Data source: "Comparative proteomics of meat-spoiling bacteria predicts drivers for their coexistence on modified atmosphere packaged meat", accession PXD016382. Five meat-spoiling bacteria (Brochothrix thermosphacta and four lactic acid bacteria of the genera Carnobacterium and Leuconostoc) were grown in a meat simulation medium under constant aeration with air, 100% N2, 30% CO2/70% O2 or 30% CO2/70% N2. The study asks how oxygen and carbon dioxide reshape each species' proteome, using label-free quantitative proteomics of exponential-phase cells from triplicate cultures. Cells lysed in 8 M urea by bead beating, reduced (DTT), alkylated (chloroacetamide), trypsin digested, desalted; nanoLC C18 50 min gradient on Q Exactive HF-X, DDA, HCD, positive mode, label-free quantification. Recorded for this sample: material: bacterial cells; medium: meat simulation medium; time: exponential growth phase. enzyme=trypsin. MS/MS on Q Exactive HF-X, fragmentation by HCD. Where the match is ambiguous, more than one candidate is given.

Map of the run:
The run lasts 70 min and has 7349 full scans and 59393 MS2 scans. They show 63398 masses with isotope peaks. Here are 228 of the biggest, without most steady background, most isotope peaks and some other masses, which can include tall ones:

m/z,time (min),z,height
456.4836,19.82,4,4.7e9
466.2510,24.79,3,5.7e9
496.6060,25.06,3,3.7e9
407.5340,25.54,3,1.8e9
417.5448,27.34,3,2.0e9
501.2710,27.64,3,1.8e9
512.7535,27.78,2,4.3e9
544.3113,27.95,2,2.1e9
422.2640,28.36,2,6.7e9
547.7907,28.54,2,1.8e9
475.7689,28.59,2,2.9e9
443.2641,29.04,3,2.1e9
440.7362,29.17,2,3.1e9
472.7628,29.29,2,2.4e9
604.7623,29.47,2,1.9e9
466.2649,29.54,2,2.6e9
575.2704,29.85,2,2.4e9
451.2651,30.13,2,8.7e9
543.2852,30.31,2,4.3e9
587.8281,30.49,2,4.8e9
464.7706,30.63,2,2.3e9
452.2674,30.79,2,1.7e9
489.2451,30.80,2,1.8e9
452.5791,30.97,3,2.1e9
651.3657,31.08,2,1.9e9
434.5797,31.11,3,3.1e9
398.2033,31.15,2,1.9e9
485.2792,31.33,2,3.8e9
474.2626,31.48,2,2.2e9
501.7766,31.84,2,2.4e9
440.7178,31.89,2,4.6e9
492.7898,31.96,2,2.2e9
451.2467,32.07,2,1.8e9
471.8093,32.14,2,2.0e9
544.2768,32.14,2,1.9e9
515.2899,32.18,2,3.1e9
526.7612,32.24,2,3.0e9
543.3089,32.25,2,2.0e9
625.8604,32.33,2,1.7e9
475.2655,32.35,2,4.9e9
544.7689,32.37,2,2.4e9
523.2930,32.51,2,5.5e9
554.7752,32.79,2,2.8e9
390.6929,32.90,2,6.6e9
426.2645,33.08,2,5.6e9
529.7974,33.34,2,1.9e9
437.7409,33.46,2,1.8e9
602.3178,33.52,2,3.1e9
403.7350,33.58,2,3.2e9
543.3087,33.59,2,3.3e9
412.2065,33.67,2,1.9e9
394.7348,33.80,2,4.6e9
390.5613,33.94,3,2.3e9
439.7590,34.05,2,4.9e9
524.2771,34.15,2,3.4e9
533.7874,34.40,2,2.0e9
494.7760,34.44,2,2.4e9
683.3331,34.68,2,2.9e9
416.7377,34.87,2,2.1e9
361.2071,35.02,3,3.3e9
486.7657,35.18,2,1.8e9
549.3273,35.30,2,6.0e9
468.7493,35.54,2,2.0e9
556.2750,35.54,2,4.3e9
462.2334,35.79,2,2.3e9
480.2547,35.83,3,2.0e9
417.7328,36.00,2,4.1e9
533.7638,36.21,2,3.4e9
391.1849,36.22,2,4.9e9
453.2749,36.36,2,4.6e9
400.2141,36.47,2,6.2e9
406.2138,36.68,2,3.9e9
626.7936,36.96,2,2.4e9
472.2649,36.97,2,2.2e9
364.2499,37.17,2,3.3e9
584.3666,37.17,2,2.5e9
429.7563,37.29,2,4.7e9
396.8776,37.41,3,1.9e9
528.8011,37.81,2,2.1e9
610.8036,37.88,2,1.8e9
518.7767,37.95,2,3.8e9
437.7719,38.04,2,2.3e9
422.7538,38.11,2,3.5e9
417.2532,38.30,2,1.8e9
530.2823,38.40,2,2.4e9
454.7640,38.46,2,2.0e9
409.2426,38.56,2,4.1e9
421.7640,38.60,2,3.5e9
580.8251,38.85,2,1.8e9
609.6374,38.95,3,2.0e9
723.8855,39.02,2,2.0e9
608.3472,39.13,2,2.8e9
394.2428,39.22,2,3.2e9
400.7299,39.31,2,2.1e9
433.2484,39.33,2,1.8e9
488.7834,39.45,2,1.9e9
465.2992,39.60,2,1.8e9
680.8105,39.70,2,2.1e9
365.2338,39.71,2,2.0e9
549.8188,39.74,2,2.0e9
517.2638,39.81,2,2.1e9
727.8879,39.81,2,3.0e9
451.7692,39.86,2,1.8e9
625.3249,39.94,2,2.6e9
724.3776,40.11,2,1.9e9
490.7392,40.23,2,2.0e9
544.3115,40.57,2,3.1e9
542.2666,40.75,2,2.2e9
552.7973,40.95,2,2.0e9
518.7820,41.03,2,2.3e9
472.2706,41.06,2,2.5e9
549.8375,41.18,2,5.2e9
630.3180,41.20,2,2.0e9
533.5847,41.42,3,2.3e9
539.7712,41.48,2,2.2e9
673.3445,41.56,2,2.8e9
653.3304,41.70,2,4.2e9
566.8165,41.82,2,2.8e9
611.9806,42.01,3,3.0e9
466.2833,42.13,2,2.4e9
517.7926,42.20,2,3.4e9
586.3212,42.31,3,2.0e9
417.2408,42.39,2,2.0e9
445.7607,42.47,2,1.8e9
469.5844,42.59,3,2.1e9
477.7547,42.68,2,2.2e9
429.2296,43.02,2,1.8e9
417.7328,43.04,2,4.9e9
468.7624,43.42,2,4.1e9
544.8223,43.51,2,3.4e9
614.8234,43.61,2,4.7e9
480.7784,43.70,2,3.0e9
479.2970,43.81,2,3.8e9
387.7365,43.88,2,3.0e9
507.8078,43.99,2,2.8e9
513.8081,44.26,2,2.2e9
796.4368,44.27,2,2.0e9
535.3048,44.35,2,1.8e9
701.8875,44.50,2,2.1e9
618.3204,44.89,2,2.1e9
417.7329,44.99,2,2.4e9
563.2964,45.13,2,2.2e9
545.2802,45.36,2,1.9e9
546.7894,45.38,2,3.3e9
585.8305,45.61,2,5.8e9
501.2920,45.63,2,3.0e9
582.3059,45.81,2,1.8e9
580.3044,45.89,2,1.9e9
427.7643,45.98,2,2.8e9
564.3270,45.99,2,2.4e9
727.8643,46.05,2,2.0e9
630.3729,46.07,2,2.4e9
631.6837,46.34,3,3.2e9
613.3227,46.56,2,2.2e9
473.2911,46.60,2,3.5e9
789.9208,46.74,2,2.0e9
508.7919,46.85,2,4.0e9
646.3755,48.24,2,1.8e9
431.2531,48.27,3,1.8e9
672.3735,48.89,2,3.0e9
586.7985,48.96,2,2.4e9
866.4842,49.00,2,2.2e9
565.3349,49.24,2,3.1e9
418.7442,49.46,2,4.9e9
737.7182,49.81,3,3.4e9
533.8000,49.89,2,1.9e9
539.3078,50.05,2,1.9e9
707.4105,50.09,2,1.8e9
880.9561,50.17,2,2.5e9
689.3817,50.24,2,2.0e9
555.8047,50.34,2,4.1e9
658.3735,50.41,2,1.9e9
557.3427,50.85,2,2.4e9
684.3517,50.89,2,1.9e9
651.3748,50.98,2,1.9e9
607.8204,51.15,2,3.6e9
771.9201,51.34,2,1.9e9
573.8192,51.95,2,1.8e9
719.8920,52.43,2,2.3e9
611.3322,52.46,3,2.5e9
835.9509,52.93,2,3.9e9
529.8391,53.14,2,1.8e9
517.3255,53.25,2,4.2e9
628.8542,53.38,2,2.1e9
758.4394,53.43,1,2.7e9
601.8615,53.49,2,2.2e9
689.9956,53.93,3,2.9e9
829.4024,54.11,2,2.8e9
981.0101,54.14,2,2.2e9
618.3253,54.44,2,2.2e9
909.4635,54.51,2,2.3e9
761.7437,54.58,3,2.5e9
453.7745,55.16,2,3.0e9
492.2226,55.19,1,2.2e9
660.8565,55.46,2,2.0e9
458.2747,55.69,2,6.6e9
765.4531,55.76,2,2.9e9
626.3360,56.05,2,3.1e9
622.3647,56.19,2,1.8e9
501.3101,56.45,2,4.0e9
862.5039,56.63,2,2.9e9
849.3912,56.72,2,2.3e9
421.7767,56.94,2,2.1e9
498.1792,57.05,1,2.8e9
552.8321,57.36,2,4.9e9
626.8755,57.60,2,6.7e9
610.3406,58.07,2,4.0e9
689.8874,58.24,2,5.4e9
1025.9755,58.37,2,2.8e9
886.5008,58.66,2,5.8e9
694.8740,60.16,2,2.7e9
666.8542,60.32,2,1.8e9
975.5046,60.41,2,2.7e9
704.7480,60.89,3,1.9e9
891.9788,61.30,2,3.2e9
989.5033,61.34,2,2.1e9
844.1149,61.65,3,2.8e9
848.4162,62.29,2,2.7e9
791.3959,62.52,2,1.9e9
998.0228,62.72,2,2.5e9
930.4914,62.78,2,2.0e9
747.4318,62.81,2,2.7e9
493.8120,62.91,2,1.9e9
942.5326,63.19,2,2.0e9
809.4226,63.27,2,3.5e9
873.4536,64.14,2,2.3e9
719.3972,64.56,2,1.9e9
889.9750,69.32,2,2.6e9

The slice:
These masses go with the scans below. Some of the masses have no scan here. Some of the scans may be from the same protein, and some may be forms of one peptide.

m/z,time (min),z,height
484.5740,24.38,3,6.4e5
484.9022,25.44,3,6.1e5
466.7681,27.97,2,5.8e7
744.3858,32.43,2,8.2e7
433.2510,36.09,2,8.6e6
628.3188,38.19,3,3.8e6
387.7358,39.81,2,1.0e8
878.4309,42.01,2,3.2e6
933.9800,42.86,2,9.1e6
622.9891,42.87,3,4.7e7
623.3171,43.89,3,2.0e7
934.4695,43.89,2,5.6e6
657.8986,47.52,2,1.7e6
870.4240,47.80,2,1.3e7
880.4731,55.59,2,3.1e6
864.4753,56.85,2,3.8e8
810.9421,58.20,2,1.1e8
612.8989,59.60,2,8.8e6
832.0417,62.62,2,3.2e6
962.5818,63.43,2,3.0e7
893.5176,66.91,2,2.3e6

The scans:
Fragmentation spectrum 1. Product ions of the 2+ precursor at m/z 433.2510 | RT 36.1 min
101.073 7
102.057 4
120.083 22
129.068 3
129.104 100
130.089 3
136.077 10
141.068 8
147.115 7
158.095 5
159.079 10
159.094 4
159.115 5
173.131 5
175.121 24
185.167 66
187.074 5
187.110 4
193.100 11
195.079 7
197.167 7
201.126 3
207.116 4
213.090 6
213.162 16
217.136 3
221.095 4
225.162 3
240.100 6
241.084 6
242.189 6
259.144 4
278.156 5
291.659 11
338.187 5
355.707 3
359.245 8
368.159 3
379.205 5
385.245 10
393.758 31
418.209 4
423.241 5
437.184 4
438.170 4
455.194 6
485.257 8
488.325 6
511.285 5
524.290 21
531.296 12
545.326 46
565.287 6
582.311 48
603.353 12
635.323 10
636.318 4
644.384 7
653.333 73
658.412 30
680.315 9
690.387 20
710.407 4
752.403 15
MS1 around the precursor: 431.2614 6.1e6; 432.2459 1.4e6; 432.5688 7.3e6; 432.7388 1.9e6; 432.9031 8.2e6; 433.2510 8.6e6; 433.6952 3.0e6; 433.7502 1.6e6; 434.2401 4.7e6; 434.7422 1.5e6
Peptide call: LVETFTR - 0.90
Source protein: Membrane protein (C122C_0986, A0A9Q3SYQ0)
Matched peaks: 653.333 is y5, 185.167 is a2, 175.121 is y1, 120.083 is imm(F), 524.290 is y4, 213.162 is b2, 752.403 is y6, 635.323 is y5-H2O, 423.241 is y3, 158.095 is y1-NH3, 102.057 is imm(E), 259.144 is y2-NH3

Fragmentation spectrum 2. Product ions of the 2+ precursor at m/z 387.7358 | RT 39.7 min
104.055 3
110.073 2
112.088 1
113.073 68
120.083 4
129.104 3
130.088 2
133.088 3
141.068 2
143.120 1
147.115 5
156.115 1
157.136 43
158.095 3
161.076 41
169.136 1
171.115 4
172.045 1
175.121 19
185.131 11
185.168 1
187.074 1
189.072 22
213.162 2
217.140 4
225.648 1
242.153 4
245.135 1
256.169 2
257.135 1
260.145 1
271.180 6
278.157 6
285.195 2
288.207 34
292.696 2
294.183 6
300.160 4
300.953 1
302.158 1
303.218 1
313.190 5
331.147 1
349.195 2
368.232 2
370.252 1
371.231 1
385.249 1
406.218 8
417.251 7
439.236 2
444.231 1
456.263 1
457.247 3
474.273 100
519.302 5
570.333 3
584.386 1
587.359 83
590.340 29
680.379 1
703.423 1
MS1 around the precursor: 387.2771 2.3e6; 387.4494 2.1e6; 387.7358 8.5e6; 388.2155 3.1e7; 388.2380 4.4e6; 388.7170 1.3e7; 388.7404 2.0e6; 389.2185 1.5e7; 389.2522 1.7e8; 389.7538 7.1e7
Peptide call: AIALGAMK - 0.99
Source protein: Membrane protein (C122C_0986, A0A9Q3SYQ0)
Matched peaks: 157.136 is a2, 590.340 is y6, 185.131 is b2, 406.218 is y4, 278.157 is y2, 519.302 is y5, 313.190 is int. ALGA, 147.115 is y1, 242.153 is int. ALG, 104.055 is imm(M), 129.104 is y1-H2O, 256.169 is b3, 349.195 is y3, 130.088 is y1-NH3, 260.145 is y2-H2O, 703.423 is y7

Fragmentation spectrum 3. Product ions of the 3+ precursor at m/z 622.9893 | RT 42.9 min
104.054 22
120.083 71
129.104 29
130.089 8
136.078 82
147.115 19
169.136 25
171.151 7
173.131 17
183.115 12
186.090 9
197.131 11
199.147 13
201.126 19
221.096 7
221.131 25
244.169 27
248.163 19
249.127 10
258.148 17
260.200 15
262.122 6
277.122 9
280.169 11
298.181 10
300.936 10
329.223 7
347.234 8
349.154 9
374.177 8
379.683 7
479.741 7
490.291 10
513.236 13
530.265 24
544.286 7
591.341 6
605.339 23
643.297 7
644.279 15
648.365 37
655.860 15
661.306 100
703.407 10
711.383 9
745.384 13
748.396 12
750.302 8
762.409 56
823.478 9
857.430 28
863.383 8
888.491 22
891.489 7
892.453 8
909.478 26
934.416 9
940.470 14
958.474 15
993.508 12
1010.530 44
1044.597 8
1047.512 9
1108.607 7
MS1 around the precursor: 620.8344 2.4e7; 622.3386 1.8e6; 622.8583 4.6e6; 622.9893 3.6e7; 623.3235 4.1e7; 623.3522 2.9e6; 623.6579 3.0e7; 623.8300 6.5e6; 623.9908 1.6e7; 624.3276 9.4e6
Peptide call: KASENMPVTFNGTTELK - 0.99
Source protein: Membrane protein (C122C_0986, A0A9Q3SYQ0)
Matched peaks: 661.306 is b6, 120.083 is imm(F), 762.409 is y7, 1010.530 is y9, 648.365 is y6, 129.104 is y1-H2O, 857.430 is b8, 909.478 is y8, 169.136 is int. PV-CO, 221.131 is int. TF-CO, 530.265 is b5, 104.054 is imm(M), 147.115 is y1, 201.126 is int. VT, 173.131 is int. VT-CO, 644.279 is b6-NH3, 260.200 is y2, 958.474 is b9, 940.470 is b9-H2O, 513.236 is b5-NH3, 745.384 is y7-NH3, 993.508 is y9-NH3, 183.115 is b2-NH3, 197.131 is int. PV, 280.169 is int. PVT-H2O, 298.181 is int. PVT, 249.127 is int. TF, 490.291 is y4, 892.453 is y8-NH3, 130.089 is y1-NH3, 643.297 is b6-H2O, 479.741 is b9 2+, 379.683 is b7 2+, 591.341 is y5, 262.122 is int. FN

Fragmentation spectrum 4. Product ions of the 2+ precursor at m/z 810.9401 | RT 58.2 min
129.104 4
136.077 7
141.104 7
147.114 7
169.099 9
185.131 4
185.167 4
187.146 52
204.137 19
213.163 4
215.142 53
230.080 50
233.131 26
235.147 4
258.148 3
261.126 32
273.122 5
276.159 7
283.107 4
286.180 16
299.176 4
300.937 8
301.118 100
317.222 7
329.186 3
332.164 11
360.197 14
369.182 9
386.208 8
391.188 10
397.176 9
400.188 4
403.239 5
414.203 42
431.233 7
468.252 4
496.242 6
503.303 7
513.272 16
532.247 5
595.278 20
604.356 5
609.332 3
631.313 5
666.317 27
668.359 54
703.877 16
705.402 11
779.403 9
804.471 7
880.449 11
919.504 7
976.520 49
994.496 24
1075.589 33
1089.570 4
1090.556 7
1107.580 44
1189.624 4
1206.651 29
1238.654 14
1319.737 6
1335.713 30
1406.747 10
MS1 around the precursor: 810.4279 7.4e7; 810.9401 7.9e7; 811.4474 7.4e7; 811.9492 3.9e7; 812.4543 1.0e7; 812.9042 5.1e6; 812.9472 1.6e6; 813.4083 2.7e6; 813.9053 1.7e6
Peptide call: TIAPYVGDVTTWIGK - 0.90
Source protein: Membrane protein (C122C_0986, A0A9Q3SYQ0)
Matched peaks: 668.359 is y12 2+, 215.142 is b2, 187.146 is a2, 976.520 is y9, 1075.589 is y10, 1335.713 is y12, 204.137 is y2, 286.180 is b3, 703.877 is y13 2+, 360.197 is int. PYV, 1238.654 is y11, 705.402 is y6, 332.164 is int. APY, 1406.747 is y13, 804.471 is y7, 503.303 is y4, 136.077 is imm(Y), 431.233 is int. APYV, 919.504 is y8, 317.222 is y3, 147.114 is y1, 604.356 is y5, 532.247 is int. PYVGD, 631.313 is int. PYVGDV, 129.104 is y1-H2O
Likely co-fragmented peptide: DNALVLNTIAGFDEK [z=2] - 230.080 is b2, 276.159 is y2, 301.118 is b3, 391.188 is y3, 414.203 is b4, 513.272 is b5, 595.278 is y5, 666.317 is y6, 779.403 is y7, 880.449 is y8, 994.496 is y9, 1107.580 is y10, 1206.651 is y11, 1319.737 is y12

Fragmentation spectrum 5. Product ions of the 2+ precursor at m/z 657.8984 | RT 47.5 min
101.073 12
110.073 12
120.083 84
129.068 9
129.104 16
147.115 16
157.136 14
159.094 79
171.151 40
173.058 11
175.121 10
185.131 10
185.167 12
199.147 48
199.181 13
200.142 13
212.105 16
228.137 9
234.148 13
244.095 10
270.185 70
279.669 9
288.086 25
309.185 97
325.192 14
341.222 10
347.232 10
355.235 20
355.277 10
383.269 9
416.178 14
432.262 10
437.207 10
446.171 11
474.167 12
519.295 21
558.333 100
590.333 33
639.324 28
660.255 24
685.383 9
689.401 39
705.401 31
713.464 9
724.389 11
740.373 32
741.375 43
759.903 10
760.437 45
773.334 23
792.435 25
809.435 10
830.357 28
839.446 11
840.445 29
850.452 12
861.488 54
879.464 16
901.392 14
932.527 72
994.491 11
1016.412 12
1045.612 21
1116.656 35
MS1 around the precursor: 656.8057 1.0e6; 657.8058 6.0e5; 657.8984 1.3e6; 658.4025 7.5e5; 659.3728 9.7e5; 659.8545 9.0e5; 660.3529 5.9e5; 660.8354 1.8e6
Peptide call: VVAIATAVASGSIR - 0.99
Source protein: Membrane protein (C122C_0986, A0A9Q3SYQ0)
Matched peaks: 932.527 is y10, 270.185 is b3, 861.488 is y9, 199.147 is b2, 760.437 is y8, 171.151 is a2, 689.401 is y7, 1116.656 is y12, 590.333 is y6, 519.295 is y5, 1045.612 is y11, 175.121 is y1, 432.262 is y4, 355.277 is a4, 383.269 is b4

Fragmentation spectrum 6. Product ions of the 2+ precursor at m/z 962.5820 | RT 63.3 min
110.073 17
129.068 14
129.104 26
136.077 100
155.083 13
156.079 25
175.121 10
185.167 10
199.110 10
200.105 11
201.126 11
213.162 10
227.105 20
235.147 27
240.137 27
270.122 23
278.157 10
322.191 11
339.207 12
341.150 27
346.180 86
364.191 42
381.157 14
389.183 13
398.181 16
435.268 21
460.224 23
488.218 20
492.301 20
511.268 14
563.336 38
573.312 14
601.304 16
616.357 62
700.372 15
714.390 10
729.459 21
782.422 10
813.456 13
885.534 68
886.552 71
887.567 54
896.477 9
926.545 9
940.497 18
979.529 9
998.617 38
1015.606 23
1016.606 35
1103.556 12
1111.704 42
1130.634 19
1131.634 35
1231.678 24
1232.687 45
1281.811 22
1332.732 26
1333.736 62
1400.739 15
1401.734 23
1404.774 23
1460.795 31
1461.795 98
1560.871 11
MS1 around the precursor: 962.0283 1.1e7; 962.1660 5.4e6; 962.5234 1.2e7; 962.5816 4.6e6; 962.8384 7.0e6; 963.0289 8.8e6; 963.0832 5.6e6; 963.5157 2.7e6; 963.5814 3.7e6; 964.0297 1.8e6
Peptide call: VLSGSAQGILIGVLPAAVMK - 0.90
Source protein: Membrane protein (C122C_0986, A0A9Q3SYQ0)
Matched peaks: 885.534 is y9, 616.357 is y6, 1111.704 is y11, 998.617 is y10, 129.104 is y1-H2O, 1281.811 is y13, 700.372 is b8, 813.456 is b9, 339.207 is b4-H2O, 278.157 is y2, 185.167 is a2, 213.162 is b2, 926.545 is b10

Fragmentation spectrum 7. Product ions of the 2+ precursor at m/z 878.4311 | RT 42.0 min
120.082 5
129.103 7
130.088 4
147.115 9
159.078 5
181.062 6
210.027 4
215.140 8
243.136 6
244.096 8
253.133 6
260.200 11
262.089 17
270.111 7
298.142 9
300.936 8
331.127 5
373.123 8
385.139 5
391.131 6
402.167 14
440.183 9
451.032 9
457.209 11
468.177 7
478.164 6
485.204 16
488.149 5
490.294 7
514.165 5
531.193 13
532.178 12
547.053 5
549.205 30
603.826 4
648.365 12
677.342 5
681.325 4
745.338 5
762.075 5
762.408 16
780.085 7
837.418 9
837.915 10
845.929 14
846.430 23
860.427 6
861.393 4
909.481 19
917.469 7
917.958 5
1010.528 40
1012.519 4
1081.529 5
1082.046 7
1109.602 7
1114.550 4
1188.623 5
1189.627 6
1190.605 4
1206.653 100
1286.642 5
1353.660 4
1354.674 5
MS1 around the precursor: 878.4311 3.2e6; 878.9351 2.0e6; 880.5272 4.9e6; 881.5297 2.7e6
Peptide call: ASENM[+15.9949]PVTFNGTTELK via the M+1 peak - 0.99
Source protein: Membrane protein (C122C_0986, A0A9Q3SYQ0)
Matched peaks: 1206.653 is y11, 1010.528 is y9, 549.205 is b5, 846.430 is prec-CH4SO 2+ isotope, 909.481 is y8, 262.089 is int. NM[+15.9949], 762.408 is y7, 485.204 is b5-CH4SO, 845.929 is prec-CH4SO 2+, 402.167 is b4, 531.193 is b5-H2O, 532.178 is b5-NH3, 648.365 is y6, 260.200 is y2, 147.115 is y1, 373.123 is int. ENM[+15.9949]-H2O, 244.096 is int. EN, 215.140 is int. EL-CO, 270.111 is b3-H2O, 1109.602 is y10, 490.294 is y4, 129.103 is y1-H2O, 1189.627 is y11-NH3, 391.131 is int. ENM[+15.9949], 478.164 is int. SENM[+15.9949], 243.136 is int. EL, 385.139 is b4-NH3, 120.082 is imm(F), 331.127 is int. SEN, 677.342 is y12 2+, 159.078 is b2, 603.826 is y11 2+, 681.325 is b7-CH4SO, 130.088 is y1-NH3

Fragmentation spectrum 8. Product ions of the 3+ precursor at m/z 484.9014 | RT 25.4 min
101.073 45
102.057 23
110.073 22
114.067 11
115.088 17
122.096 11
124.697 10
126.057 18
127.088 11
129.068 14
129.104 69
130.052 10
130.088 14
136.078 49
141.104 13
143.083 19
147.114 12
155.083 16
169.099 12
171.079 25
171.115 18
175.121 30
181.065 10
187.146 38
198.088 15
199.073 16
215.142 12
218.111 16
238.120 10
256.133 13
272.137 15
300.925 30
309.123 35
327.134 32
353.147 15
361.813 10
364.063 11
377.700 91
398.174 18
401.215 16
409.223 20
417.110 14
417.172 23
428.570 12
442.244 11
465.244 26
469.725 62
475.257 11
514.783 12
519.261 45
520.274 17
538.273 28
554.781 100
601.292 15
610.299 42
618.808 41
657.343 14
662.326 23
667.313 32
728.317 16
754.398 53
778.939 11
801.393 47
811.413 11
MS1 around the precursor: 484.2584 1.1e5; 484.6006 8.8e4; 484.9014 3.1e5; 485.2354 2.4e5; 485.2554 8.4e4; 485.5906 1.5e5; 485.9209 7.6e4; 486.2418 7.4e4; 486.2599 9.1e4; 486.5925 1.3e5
Peptide call: ESQAVRN[+0.9840]EEYAR - 0.99
Source protein: Membrane protein (C122C_0986, A0A9Q3SYQ0)
Matched peaks: 554.781 is y9 2+, 469.725 is y7 2+, 136.078 is imm(Y), 519.261 is y8 2+, 101.073 is imm(Q), 610.299 is y10-NH3 2+, 618.808 is y10 2+, 667.313 is y5, 327.134 is b3-H2O, 175.121 is y1, 538.273 is y4, 662.326 is y11 2+, 102.057 is a1, 409.223 is y3, 398.174 is b4-H2O, 199.073 is b2-H2O, 442.244 is int. AVRN[+0.9840]

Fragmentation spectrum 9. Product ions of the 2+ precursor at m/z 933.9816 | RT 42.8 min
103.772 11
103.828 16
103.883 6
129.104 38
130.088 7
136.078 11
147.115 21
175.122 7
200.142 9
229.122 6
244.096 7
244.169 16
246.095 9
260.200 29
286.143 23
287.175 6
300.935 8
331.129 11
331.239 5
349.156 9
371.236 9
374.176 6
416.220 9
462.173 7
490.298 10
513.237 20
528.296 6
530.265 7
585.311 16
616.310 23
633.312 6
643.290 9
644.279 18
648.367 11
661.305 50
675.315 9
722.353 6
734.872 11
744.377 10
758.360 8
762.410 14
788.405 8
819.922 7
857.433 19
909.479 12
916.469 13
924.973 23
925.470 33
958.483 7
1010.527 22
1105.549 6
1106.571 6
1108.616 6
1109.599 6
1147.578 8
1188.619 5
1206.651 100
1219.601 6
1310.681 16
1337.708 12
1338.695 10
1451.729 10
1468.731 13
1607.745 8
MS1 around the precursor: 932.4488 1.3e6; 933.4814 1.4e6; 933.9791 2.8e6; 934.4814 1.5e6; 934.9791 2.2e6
Same neutral mass as scan 3, in a different charge state and at about the same time. Shared peaks include scan 3's b9, y1, y2, y4, y6, y7, y8 and y9.
Peptide call: KASENMPVTFNGTTELK - 0.99
Source protein: Membrane protein (C122C_0986, A0A9Q3SYQ0)
Matched peaks: 1206.651 is y11, 661.305 is b6, 129.104 is y1-H2O, 925.470 is prec-NH3 2+, 260.200 is y2, 924.973 is prec-H2O 2+, 1010.527 is y9, 147.115 is y1, 513.237 is b5-NH3, 857.433 is b8, 644.279 is b6-NH3, 762.410 is y7, 909.479 is y8, 648.367 is y6, 331.129 is int. SEN, 490.298 is y4, 1451.729 is y13, 246.095 is int. NM, 416.220 is b4, 200.142 is b2, 643.290 is b6-H2O, 371.236 is y3-H2O, 1607.745 is b15, 758.360 is b7, 244.096 is int. EN, 130.088 is y1-NH3, 462.173 is int. SENM, 530.265 is b5, 958.483 is b9, 1109.599 is y10, 1105.549 is b10, 287.175 is b3, 633.312 is a6, 1219.601 is b11

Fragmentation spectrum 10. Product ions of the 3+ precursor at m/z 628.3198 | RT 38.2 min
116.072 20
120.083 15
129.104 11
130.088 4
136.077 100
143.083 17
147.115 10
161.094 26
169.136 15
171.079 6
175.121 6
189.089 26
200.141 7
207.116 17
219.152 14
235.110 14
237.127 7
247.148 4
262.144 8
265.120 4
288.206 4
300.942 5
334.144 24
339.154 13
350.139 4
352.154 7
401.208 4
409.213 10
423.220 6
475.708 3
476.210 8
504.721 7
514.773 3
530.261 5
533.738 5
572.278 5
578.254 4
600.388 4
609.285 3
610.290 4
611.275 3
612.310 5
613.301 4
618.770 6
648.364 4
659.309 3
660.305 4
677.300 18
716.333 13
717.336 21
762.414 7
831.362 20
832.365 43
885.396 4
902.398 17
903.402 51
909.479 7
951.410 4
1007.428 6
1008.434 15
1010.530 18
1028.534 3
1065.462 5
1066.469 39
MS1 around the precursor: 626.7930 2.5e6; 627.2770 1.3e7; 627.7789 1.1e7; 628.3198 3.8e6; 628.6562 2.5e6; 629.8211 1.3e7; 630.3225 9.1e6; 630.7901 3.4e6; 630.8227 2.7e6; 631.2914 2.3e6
Relative to scan 9, this peptide measures about 15.99 Da heavier. Recurring here: scan 9's b2, b5, y1, y6, y7, y8 and y9. Shifted by that mass: that scan's b6 to 677.300.
Peptide call: KASENM[+15.9949]PVTFNGTTELK - 0.90
Source protein: Membrane protein (C122C_0986, A0A9Q3SYQ0)
Matched peaks: 1010.530 is y9, 677.300 is b6, 120.083 is imm(F), 339.154 is b6 2+, 129.104 is y1-H2O, 147.115 is y1, 200.141 is b2, 762.414 is y7, 909.479 is y8, 530.261 is b5, 613.301 is b6-CH4SO, 648.364 is y6, 130.088 is y1-NH3
Likely co-fragmented peptide: STYADGSYFDK [z=2] - 189.089 is b2, 262.144 is y2, 352.154 is b3, 409.213 is y3, 572.278 is y4, 659.309 is y5, 716.333 is y6, 831.362 is y7, 902.398 is y8, 1065.462 is y9

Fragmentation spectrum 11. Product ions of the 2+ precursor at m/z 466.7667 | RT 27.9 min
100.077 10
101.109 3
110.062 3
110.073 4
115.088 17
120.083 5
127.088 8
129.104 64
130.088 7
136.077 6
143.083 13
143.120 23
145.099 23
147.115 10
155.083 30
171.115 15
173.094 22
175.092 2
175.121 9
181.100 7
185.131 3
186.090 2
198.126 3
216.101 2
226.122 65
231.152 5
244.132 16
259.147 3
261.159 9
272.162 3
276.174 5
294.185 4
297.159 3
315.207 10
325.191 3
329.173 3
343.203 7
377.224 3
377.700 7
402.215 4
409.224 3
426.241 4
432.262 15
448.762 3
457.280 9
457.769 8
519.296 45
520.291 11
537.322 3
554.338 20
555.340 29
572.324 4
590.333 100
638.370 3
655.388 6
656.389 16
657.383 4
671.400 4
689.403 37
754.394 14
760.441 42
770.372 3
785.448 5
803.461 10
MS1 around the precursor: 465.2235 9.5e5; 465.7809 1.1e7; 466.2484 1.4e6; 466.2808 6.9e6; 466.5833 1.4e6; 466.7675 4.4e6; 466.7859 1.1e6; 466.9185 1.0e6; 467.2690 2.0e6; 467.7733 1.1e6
Compared with scan 5, this peptide measures about 382.26 Da lighter. The peaks in common include scan 5's y1, y4, y5, y6, y7 and y8.
Peptide call: ATAVASGSIR - 0.99
Source protein: Membrane protein (C122C_0986, A0A9Q3SYQ0)
Matched peaks: 590.333 is y6, 226.122 is b3-H2O, 519.296 is y5, 760.441 is y8, 689.403 is y7, 155.083 is b2-H2O, 145.099 is a2, 143.120 is int. AV-CO, 173.094 is b2, 244.132 is b3, 171.115 is int. AV, 432.262 is y4, 315.207 is a4, 175.121 is y1, 343.203 is b4, 572.324 is y6-H2O, 325.191 is b4-H2O, 272.162 is int. TAV, 216.101 is int. ASG

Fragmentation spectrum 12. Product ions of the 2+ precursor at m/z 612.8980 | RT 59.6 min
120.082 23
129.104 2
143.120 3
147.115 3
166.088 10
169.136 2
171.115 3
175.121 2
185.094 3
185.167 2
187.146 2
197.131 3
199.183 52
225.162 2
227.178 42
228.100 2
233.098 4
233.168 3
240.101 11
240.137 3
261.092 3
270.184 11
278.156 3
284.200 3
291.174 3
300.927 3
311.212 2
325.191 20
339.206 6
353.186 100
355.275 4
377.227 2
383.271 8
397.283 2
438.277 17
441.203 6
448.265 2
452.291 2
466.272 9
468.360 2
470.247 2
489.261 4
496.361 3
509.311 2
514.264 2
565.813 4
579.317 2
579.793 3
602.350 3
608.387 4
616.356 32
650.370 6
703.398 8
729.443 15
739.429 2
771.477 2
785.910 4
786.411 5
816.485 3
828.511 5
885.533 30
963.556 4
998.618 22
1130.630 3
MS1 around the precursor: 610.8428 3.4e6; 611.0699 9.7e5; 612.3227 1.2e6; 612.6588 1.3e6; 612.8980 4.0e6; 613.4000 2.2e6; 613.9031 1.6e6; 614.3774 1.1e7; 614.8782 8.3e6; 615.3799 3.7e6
Against scan 6, this peptide measures about 699.37 Da lighter. Shared peaks include that scan's y2, y6, y9 and y10. Moved by the same mass: scan 6's b10 to 227.178 (b2 here).
Peptide call: ILIGVLPAAVMK - 0.99
Source protein: Membrane protein (C122C_0986, A0A9Q3SYQ0)
Matched peaks: 199.183 is a2, 227.178 is b2, 616.356 is y6, 885.533 is y9, 998.618 is y10, 729.443 is y7, 270.184 is int. IGV, 383.271 is int. LIGV, 339.206 is int. PAAV, 828.511 is y8, 240.137 is int. PAA, 284.200 is int. LIG, 278.156 is y2, 147.115 is y1, 470.247 is int. PAAVM, 129.104 is y1-H2O, 448.265 is y4, 377.227 is y3, 397.283 is b4

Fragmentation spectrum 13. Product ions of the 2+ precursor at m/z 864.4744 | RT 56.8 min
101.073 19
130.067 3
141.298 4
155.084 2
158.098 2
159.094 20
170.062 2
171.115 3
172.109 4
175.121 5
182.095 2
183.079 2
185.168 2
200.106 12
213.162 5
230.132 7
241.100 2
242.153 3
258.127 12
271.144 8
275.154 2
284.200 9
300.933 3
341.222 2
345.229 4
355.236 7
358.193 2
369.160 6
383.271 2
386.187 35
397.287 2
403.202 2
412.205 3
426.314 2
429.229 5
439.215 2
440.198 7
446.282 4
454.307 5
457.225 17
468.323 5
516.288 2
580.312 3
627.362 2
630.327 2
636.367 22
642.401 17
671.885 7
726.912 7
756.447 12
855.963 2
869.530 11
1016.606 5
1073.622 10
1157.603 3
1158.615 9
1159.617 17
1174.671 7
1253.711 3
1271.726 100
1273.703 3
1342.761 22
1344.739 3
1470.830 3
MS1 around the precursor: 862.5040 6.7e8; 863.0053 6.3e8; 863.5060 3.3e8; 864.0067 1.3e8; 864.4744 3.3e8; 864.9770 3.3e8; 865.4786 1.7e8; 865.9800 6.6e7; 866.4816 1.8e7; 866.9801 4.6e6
Peptide call: WAQAPTGFLNPVTGIR - 0.99
Source protein: Membrane protein (C122C_0986, A0A9Q3SYQ0)
Matched peaks: 1271.726 is y12, 386.187 is b3, 636.367 is y12 2+, 1342.761 is y13, 159.094 is imm(W), 101.073 is imm(Q), 457.225 is b4, 642.401 is y6, 200.106 is int. AQ, 258.127 is b2, 756.447 is y7, 869.530 is y8, 1073.622 is y10, 271.144 is int. AQA, 671.885 is y13 2+, 726.912 is y14-H2O 2+, 1174.671 is y11, 440.198 is b4-NH3, 230.132 is a2, 369.160 is b3-NH3, 429.229 is a4, 1016.606 is y9, 175.121 is y1, 446.282 is y4, 172.109 is int. AQ-CO, 345.229 is y3, 1470.830 is y14, 171.115 is int. GI, 1253.711 is y12-H2O, 358.193 is a3, 855.963 is prec-NH3 2+, 403.202 is int. PTGF, 516.288 is int. PTGFL, 627.362 is y12-H2O 2+, 439.215 is b4-H2O

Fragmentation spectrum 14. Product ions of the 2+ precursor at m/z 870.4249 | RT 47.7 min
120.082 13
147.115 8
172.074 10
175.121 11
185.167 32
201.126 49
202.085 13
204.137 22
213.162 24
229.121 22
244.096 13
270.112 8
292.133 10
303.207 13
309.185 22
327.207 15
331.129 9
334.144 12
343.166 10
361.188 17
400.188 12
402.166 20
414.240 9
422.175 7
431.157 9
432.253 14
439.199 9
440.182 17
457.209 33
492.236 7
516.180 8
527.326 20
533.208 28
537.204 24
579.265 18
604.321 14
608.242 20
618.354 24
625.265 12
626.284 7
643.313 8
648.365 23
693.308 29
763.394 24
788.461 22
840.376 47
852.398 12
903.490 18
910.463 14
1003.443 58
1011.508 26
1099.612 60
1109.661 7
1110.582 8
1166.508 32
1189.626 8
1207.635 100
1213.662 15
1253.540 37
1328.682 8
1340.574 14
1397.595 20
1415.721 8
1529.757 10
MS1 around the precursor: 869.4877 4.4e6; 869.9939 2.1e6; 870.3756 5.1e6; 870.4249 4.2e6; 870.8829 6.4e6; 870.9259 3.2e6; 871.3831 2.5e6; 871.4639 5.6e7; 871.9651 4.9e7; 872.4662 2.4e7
Peptide call: ASENMPVTFN[+0.9840]GTTELK - 0.99
Source protein: Membrane protein (C122C_0986, A0A9Q3SYQ0)
Matched peaks: 1207.635 is y11, 533.208 is b5, 1011.508 is y9, 763.394 is y7, 648.365 is y6, 402.166 is b4, 910.463 is y8, 604.321 is y11 2+, 120.082 is imm(F), 331.129 is int. SEN, 1110.582 is y10, 147.115 is y1, 1189.626 is y11-H2O, 516.180 is b5-NH3, 270.112 is b3-H2O

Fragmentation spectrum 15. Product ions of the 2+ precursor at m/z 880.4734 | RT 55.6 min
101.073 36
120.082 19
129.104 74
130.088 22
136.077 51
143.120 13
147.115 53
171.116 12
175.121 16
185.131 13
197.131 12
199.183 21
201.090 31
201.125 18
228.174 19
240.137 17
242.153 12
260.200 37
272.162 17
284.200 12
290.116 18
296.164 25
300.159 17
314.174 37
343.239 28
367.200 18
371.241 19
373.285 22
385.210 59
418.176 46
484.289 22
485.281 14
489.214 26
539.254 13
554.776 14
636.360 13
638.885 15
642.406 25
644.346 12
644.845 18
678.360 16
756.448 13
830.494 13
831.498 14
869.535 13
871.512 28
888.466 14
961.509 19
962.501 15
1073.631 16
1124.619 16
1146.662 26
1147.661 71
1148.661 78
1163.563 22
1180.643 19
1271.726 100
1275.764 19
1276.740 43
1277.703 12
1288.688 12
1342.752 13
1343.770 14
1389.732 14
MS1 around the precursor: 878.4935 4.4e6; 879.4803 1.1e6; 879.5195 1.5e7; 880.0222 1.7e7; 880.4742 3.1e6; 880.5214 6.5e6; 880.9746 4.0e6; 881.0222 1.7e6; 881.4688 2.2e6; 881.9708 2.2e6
Relative to scan 13, this peptide measures about 32.00 Da heavier. Shared peaks include that scan's y1, y6, y7, y8, y10, y12, y12 2+ and y13. Shifted by that mass: scan 13's b3 to 418.176, b4 to 489.214.
Peptide call: W[+31.9898]AQAPTGFLNPVTGIR - 0.90
Source protein: Membrane protein (C122C_0986, A0A9Q3SYQ0)
Matched peaks: 1271.726 is y12, 418.176 is b3, 101.073 is imm(Q), 489.214 is b4, 642.406 is y6, 120.082 is imm(F), 290.116 is b2, 272.162 is int. TGI, 1073.631 is y10, 175.121 is y1, 869.535 is y8, 1342.752 is y13, 636.360 is y12 2+, 756.448 is y7

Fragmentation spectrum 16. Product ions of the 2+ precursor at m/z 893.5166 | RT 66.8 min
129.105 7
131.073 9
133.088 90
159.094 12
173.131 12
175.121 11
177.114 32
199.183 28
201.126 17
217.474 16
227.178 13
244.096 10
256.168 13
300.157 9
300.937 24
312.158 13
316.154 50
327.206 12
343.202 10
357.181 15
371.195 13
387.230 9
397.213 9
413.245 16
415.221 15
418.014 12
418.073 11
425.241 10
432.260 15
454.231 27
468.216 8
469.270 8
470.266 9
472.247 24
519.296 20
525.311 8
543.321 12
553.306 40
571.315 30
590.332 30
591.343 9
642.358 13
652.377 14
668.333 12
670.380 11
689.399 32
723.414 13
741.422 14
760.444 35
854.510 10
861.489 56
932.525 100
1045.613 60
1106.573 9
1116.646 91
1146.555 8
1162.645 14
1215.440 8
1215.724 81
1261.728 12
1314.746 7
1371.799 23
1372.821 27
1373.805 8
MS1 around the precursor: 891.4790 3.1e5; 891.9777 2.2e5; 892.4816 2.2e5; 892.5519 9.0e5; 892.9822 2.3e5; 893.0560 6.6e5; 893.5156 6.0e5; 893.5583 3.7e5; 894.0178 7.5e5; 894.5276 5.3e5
Against scan 5, this peptide measures about 471.24 Da heavier. Recurring here: scan 5's y5, y6, y7, y8, y9, y10, y11 and y12. Moved by the same mass: scan 5's b2 to 670.380 (b7 here), b3 to 741.422 (b8 here), b4 to 854.510 (b9 here).
Peptide call: SLDVGVVAIATAVASGSIR - 0.99
Source protein: Membrane protein (C122C_0986, A0A9Q3SYQ0)
Matched peaks: 932.525 is y10, 1116.646 is y12, 1215.724 is y13, 1045.613 is y11, 861.489 is y9, 316.154 is b3, 553.306 is b6-H2O, 760.444 is y8, 689.399 is y7, 571.315 is b6, 590.332 is y6, 454.231 is b5-H2O, 472.247 is b5, 1371.799 is y15, 519.296 is y5, 201.126 is b2, 432.260 is y4, 415.221 is b4, 652.377 is b7-H2O, 741.422 is b8, 371.195 is int. DVGV, 256.168 is int. VGV, 723.414 is b8-H2O, 173.131 is a2, 327.206 is int. GVVA, 543.321 is a6, 670.380 is b7, 175.121 is y1, 854.510 is b9, 343.202 is int. ATAV, 397.213 is b4-H2O, 387.230 is a4

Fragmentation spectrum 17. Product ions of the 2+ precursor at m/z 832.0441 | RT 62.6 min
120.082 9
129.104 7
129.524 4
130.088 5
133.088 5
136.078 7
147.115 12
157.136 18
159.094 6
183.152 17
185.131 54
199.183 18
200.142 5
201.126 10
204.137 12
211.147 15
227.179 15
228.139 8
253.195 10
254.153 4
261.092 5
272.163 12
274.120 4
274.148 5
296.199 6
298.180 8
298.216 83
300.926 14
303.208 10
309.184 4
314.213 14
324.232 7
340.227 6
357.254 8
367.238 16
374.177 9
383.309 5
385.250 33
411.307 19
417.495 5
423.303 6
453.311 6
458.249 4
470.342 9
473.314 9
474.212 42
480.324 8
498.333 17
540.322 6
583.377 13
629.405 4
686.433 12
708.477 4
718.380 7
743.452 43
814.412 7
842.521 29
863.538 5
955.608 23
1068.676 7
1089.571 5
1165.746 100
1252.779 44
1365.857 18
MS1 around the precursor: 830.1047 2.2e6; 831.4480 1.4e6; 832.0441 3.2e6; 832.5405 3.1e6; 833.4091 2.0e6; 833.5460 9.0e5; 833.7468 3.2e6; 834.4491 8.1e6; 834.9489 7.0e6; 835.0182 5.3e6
Peptide call: AIILSPIIVGGGVGLVGK - 0.99
Source protein: Membrane protein (C122C_0986, A0A9Q3SYQ0)
Matched peaks: 1165.746 is y13, 298.216 is b3, 185.131 is b2, 1252.779 is y14, 743.452 is y9, 842.521 is y10, 955.608 is y11, 411.307 is b4, 157.136 is a2, 199.183 is int. II-CO, 1365.857 is y15, 498.333 is b5, 183.152 is int. PI-CO, 227.179 is int. II, 211.147 is int. PI, 314.213 is int. ILS, 583.377 is y13 2+, 686.433 is y8, 204.137 is y2, 147.115 is y1, 303.208 is y3, 201.126 is int. LS, 473.314 is y5, 470.342 is a5, 480.324 is b5-H2O, 298.180 is int. LSP, 324.232 is int. PII, 129.104 is y1-H2O, 423.303 is int. PIIV, 296.199 is int. ILS-H2O, 130.088 is y1-NH3, 383.309 is a4, 708.477 is b7, 629.405 is y7

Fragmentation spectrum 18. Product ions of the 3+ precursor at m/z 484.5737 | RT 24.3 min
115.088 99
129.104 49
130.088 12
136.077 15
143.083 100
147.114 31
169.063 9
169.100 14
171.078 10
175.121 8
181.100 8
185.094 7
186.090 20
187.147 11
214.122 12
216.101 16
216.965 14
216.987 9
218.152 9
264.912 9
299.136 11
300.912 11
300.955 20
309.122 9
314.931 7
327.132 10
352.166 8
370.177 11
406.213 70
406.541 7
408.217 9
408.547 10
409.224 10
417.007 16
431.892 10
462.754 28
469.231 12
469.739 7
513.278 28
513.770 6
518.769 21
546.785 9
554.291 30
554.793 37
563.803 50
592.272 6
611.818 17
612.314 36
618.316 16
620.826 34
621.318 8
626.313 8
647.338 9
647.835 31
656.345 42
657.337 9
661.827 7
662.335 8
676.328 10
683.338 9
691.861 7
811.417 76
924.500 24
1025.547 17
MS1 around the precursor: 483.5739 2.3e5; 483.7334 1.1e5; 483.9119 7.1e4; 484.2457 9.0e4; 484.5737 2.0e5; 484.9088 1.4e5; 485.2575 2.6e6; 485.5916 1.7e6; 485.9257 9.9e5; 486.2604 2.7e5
Compared with scan 8, this peptide measures about 0.98 Da lighter. Recurring here: that scan's y1 and y3. Moved by the same mass, divided by the ion's charge: scan 8's y7 2+ to 469.231, y8 2+ to 518.769, y9 2+ to 554.291, y10 2+ to 618.316, y11 2+ to 661.827.
Peptide call: ESQAVRNEEYAR - 0.90
Source protein: Membrane protein (C122C_0986, A0A9Q3SYQ0)
Matched peaks: 554.793 is y9 2+ isotope, 554.291 is y9 2+, 518.769 is y8 2+, 618.316 is y10 2+, 136.077 is imm(Y), 469.231 is y7 2+, 327.132 is b3-H2O, 409.224 is y3, 662.335 is y11 2+ isotope, 175.121 is y1, 661.827 is y11 2+

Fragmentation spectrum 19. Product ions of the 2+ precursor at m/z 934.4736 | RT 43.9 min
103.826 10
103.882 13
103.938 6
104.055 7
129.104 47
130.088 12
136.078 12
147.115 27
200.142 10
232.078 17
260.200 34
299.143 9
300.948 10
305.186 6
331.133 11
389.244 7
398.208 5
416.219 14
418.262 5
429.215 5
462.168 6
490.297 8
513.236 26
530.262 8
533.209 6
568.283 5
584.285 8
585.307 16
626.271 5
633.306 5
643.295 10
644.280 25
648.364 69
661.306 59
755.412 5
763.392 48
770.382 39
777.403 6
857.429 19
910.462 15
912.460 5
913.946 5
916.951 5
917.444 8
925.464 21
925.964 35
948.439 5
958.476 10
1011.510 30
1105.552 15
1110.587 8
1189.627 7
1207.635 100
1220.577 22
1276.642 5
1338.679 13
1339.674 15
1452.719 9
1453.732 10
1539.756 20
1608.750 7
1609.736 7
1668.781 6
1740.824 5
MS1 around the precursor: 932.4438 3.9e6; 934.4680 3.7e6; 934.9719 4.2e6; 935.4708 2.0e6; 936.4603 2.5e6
Relative to scan 9, the neutral mass is about 0.98 Da heavier. The peaks in common include scan 9's b6, b8, b9, b10, y1, y2, y4 and y6. Shifted by that mass: scan 9's b11 to 1220.577, b15 to 1608.750, y7 to 763.392, y8 to 910.462, y9 to 1011.510.
Peptide call: KASENMPVTFN[+0.9840]GTTELK - 0.99
Source protein: Membrane protein (C122C_0986, A0A9Q3SYQ0)
Matched peaks: 1207.635 is y11, 648.364 is y6, 661.306 is b6, 763.392 is y7, 129.104 is y1-H2O, 925.964 is prec-NH3 2+, 260.200 is y2, 1011.510 is y9, 147.115 is y1, 513.236 is b5-NH3, 644.280 is b6-NH3, 1220.577 is b11, 925.464 is prec-H2O 2+, 857.429 is b8, 910.462 is y8, 1105.552 is b10, 1339.674 is y12 isotope, 416.219 is b4, 1338.679 is y12, 130.088 is y1-NH3, 958.476 is b9, 643.295 is b6-H2O, 200.142 is b2, 1453.732 is y13 isotope, 1452.719 is y13, 530.262 is b5, 490.297 is y4, 1110.587 is y10, 104.055 is imm(M), 1608.750 is b15, 1189.627 is y11-H2O, 389.244 is y3, 462.168 is int. SENM, 1668.781 is y15, 633.306 is a6, 429.215 is b8 2+, 398.208 is b4-H2O

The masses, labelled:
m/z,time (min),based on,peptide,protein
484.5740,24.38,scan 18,ESQAVRNEEYAR,Membrane protein (A0A9Q3SYQ0)
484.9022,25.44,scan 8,ESQAVRN[+0.9840]EEYAR,Membrane protein (A0A9Q3SYQ0)
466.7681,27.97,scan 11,ATAVASGSIR,Membrane protein (A0A9Q3SYQ0)
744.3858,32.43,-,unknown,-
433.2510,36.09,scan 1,LVETFTR,Membrane protein (A0A9Q3SYQ0)
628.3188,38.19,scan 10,KASENM[+15.9949]PVTFNGTTELK,Membrane protein (A0A9Q3SYQ0)
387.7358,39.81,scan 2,AIALGAMK,Membrane protein (A0A9Q3SYQ0)
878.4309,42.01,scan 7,ASENM[+15.9949]PVTFNGTTELK via the M+1 peak,Membrane protein (A0A9Q3SYQ0)
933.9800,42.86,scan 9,KASENMPVTFNGTTELK,Membrane protein (A0A9Q3SYQ0)
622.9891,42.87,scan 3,KASENMPVTFNGTTELK,Membrane protein (A0A9Q3SYQ0)
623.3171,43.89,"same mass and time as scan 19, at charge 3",KASENMPVTFN[+0.9840]GTTELK,Membrane protein (A0A9Q3SYQ0)
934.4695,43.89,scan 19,KASENMPVTFN[+0.9840]GTTELK,Membrane protein (A0A9Q3SYQ0)
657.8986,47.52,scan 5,VVAIATAVASGSIR,Membrane protein (A0A9Q3SYQ0)
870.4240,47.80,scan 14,ASENMPVTFN[+0.9840]GTTELK,Membrane protein (A0A9Q3SYQ0)
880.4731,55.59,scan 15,W[+31.9898]AQAPTGFLNPVTGIR,Membrane protein (A0A9Q3SYQ0)
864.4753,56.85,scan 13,WAQAPTGFLNPVTGIR,Membrane protein (A0A9Q3SYQ0)
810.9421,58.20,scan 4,TIAPYVGDVTTWIGK,Membrane protein (A0A9Q3SYQ0)
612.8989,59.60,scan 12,ILIGVLPAAVMK,Membrane protein (A0A9Q3SYQ0)
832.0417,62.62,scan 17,AIILSPIIVGGGVGLVGK,Membrane protein (A0A9Q3SYQ0)
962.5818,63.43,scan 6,VLSGSAQGILIGVLPAAVMK,Membrane protein (A0A9Q3SYQ0)
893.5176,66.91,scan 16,SLDVGVVAIATAVASGSIR,Membrane protein (A0A9Q3SYQ0)

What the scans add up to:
- Scans 1, 2, 3, 4, 5, 6, 7, 8, 9, 10, 11, 12, 13, 14, 15, 16, 17, 18 and 19: 13 peptides of Membrane protein (C122C_0986, A0A9Q3SYQ0). These scans cover residues 14-42, 50-69, 113-147, 191-230 and 297-304 of its 412 residues.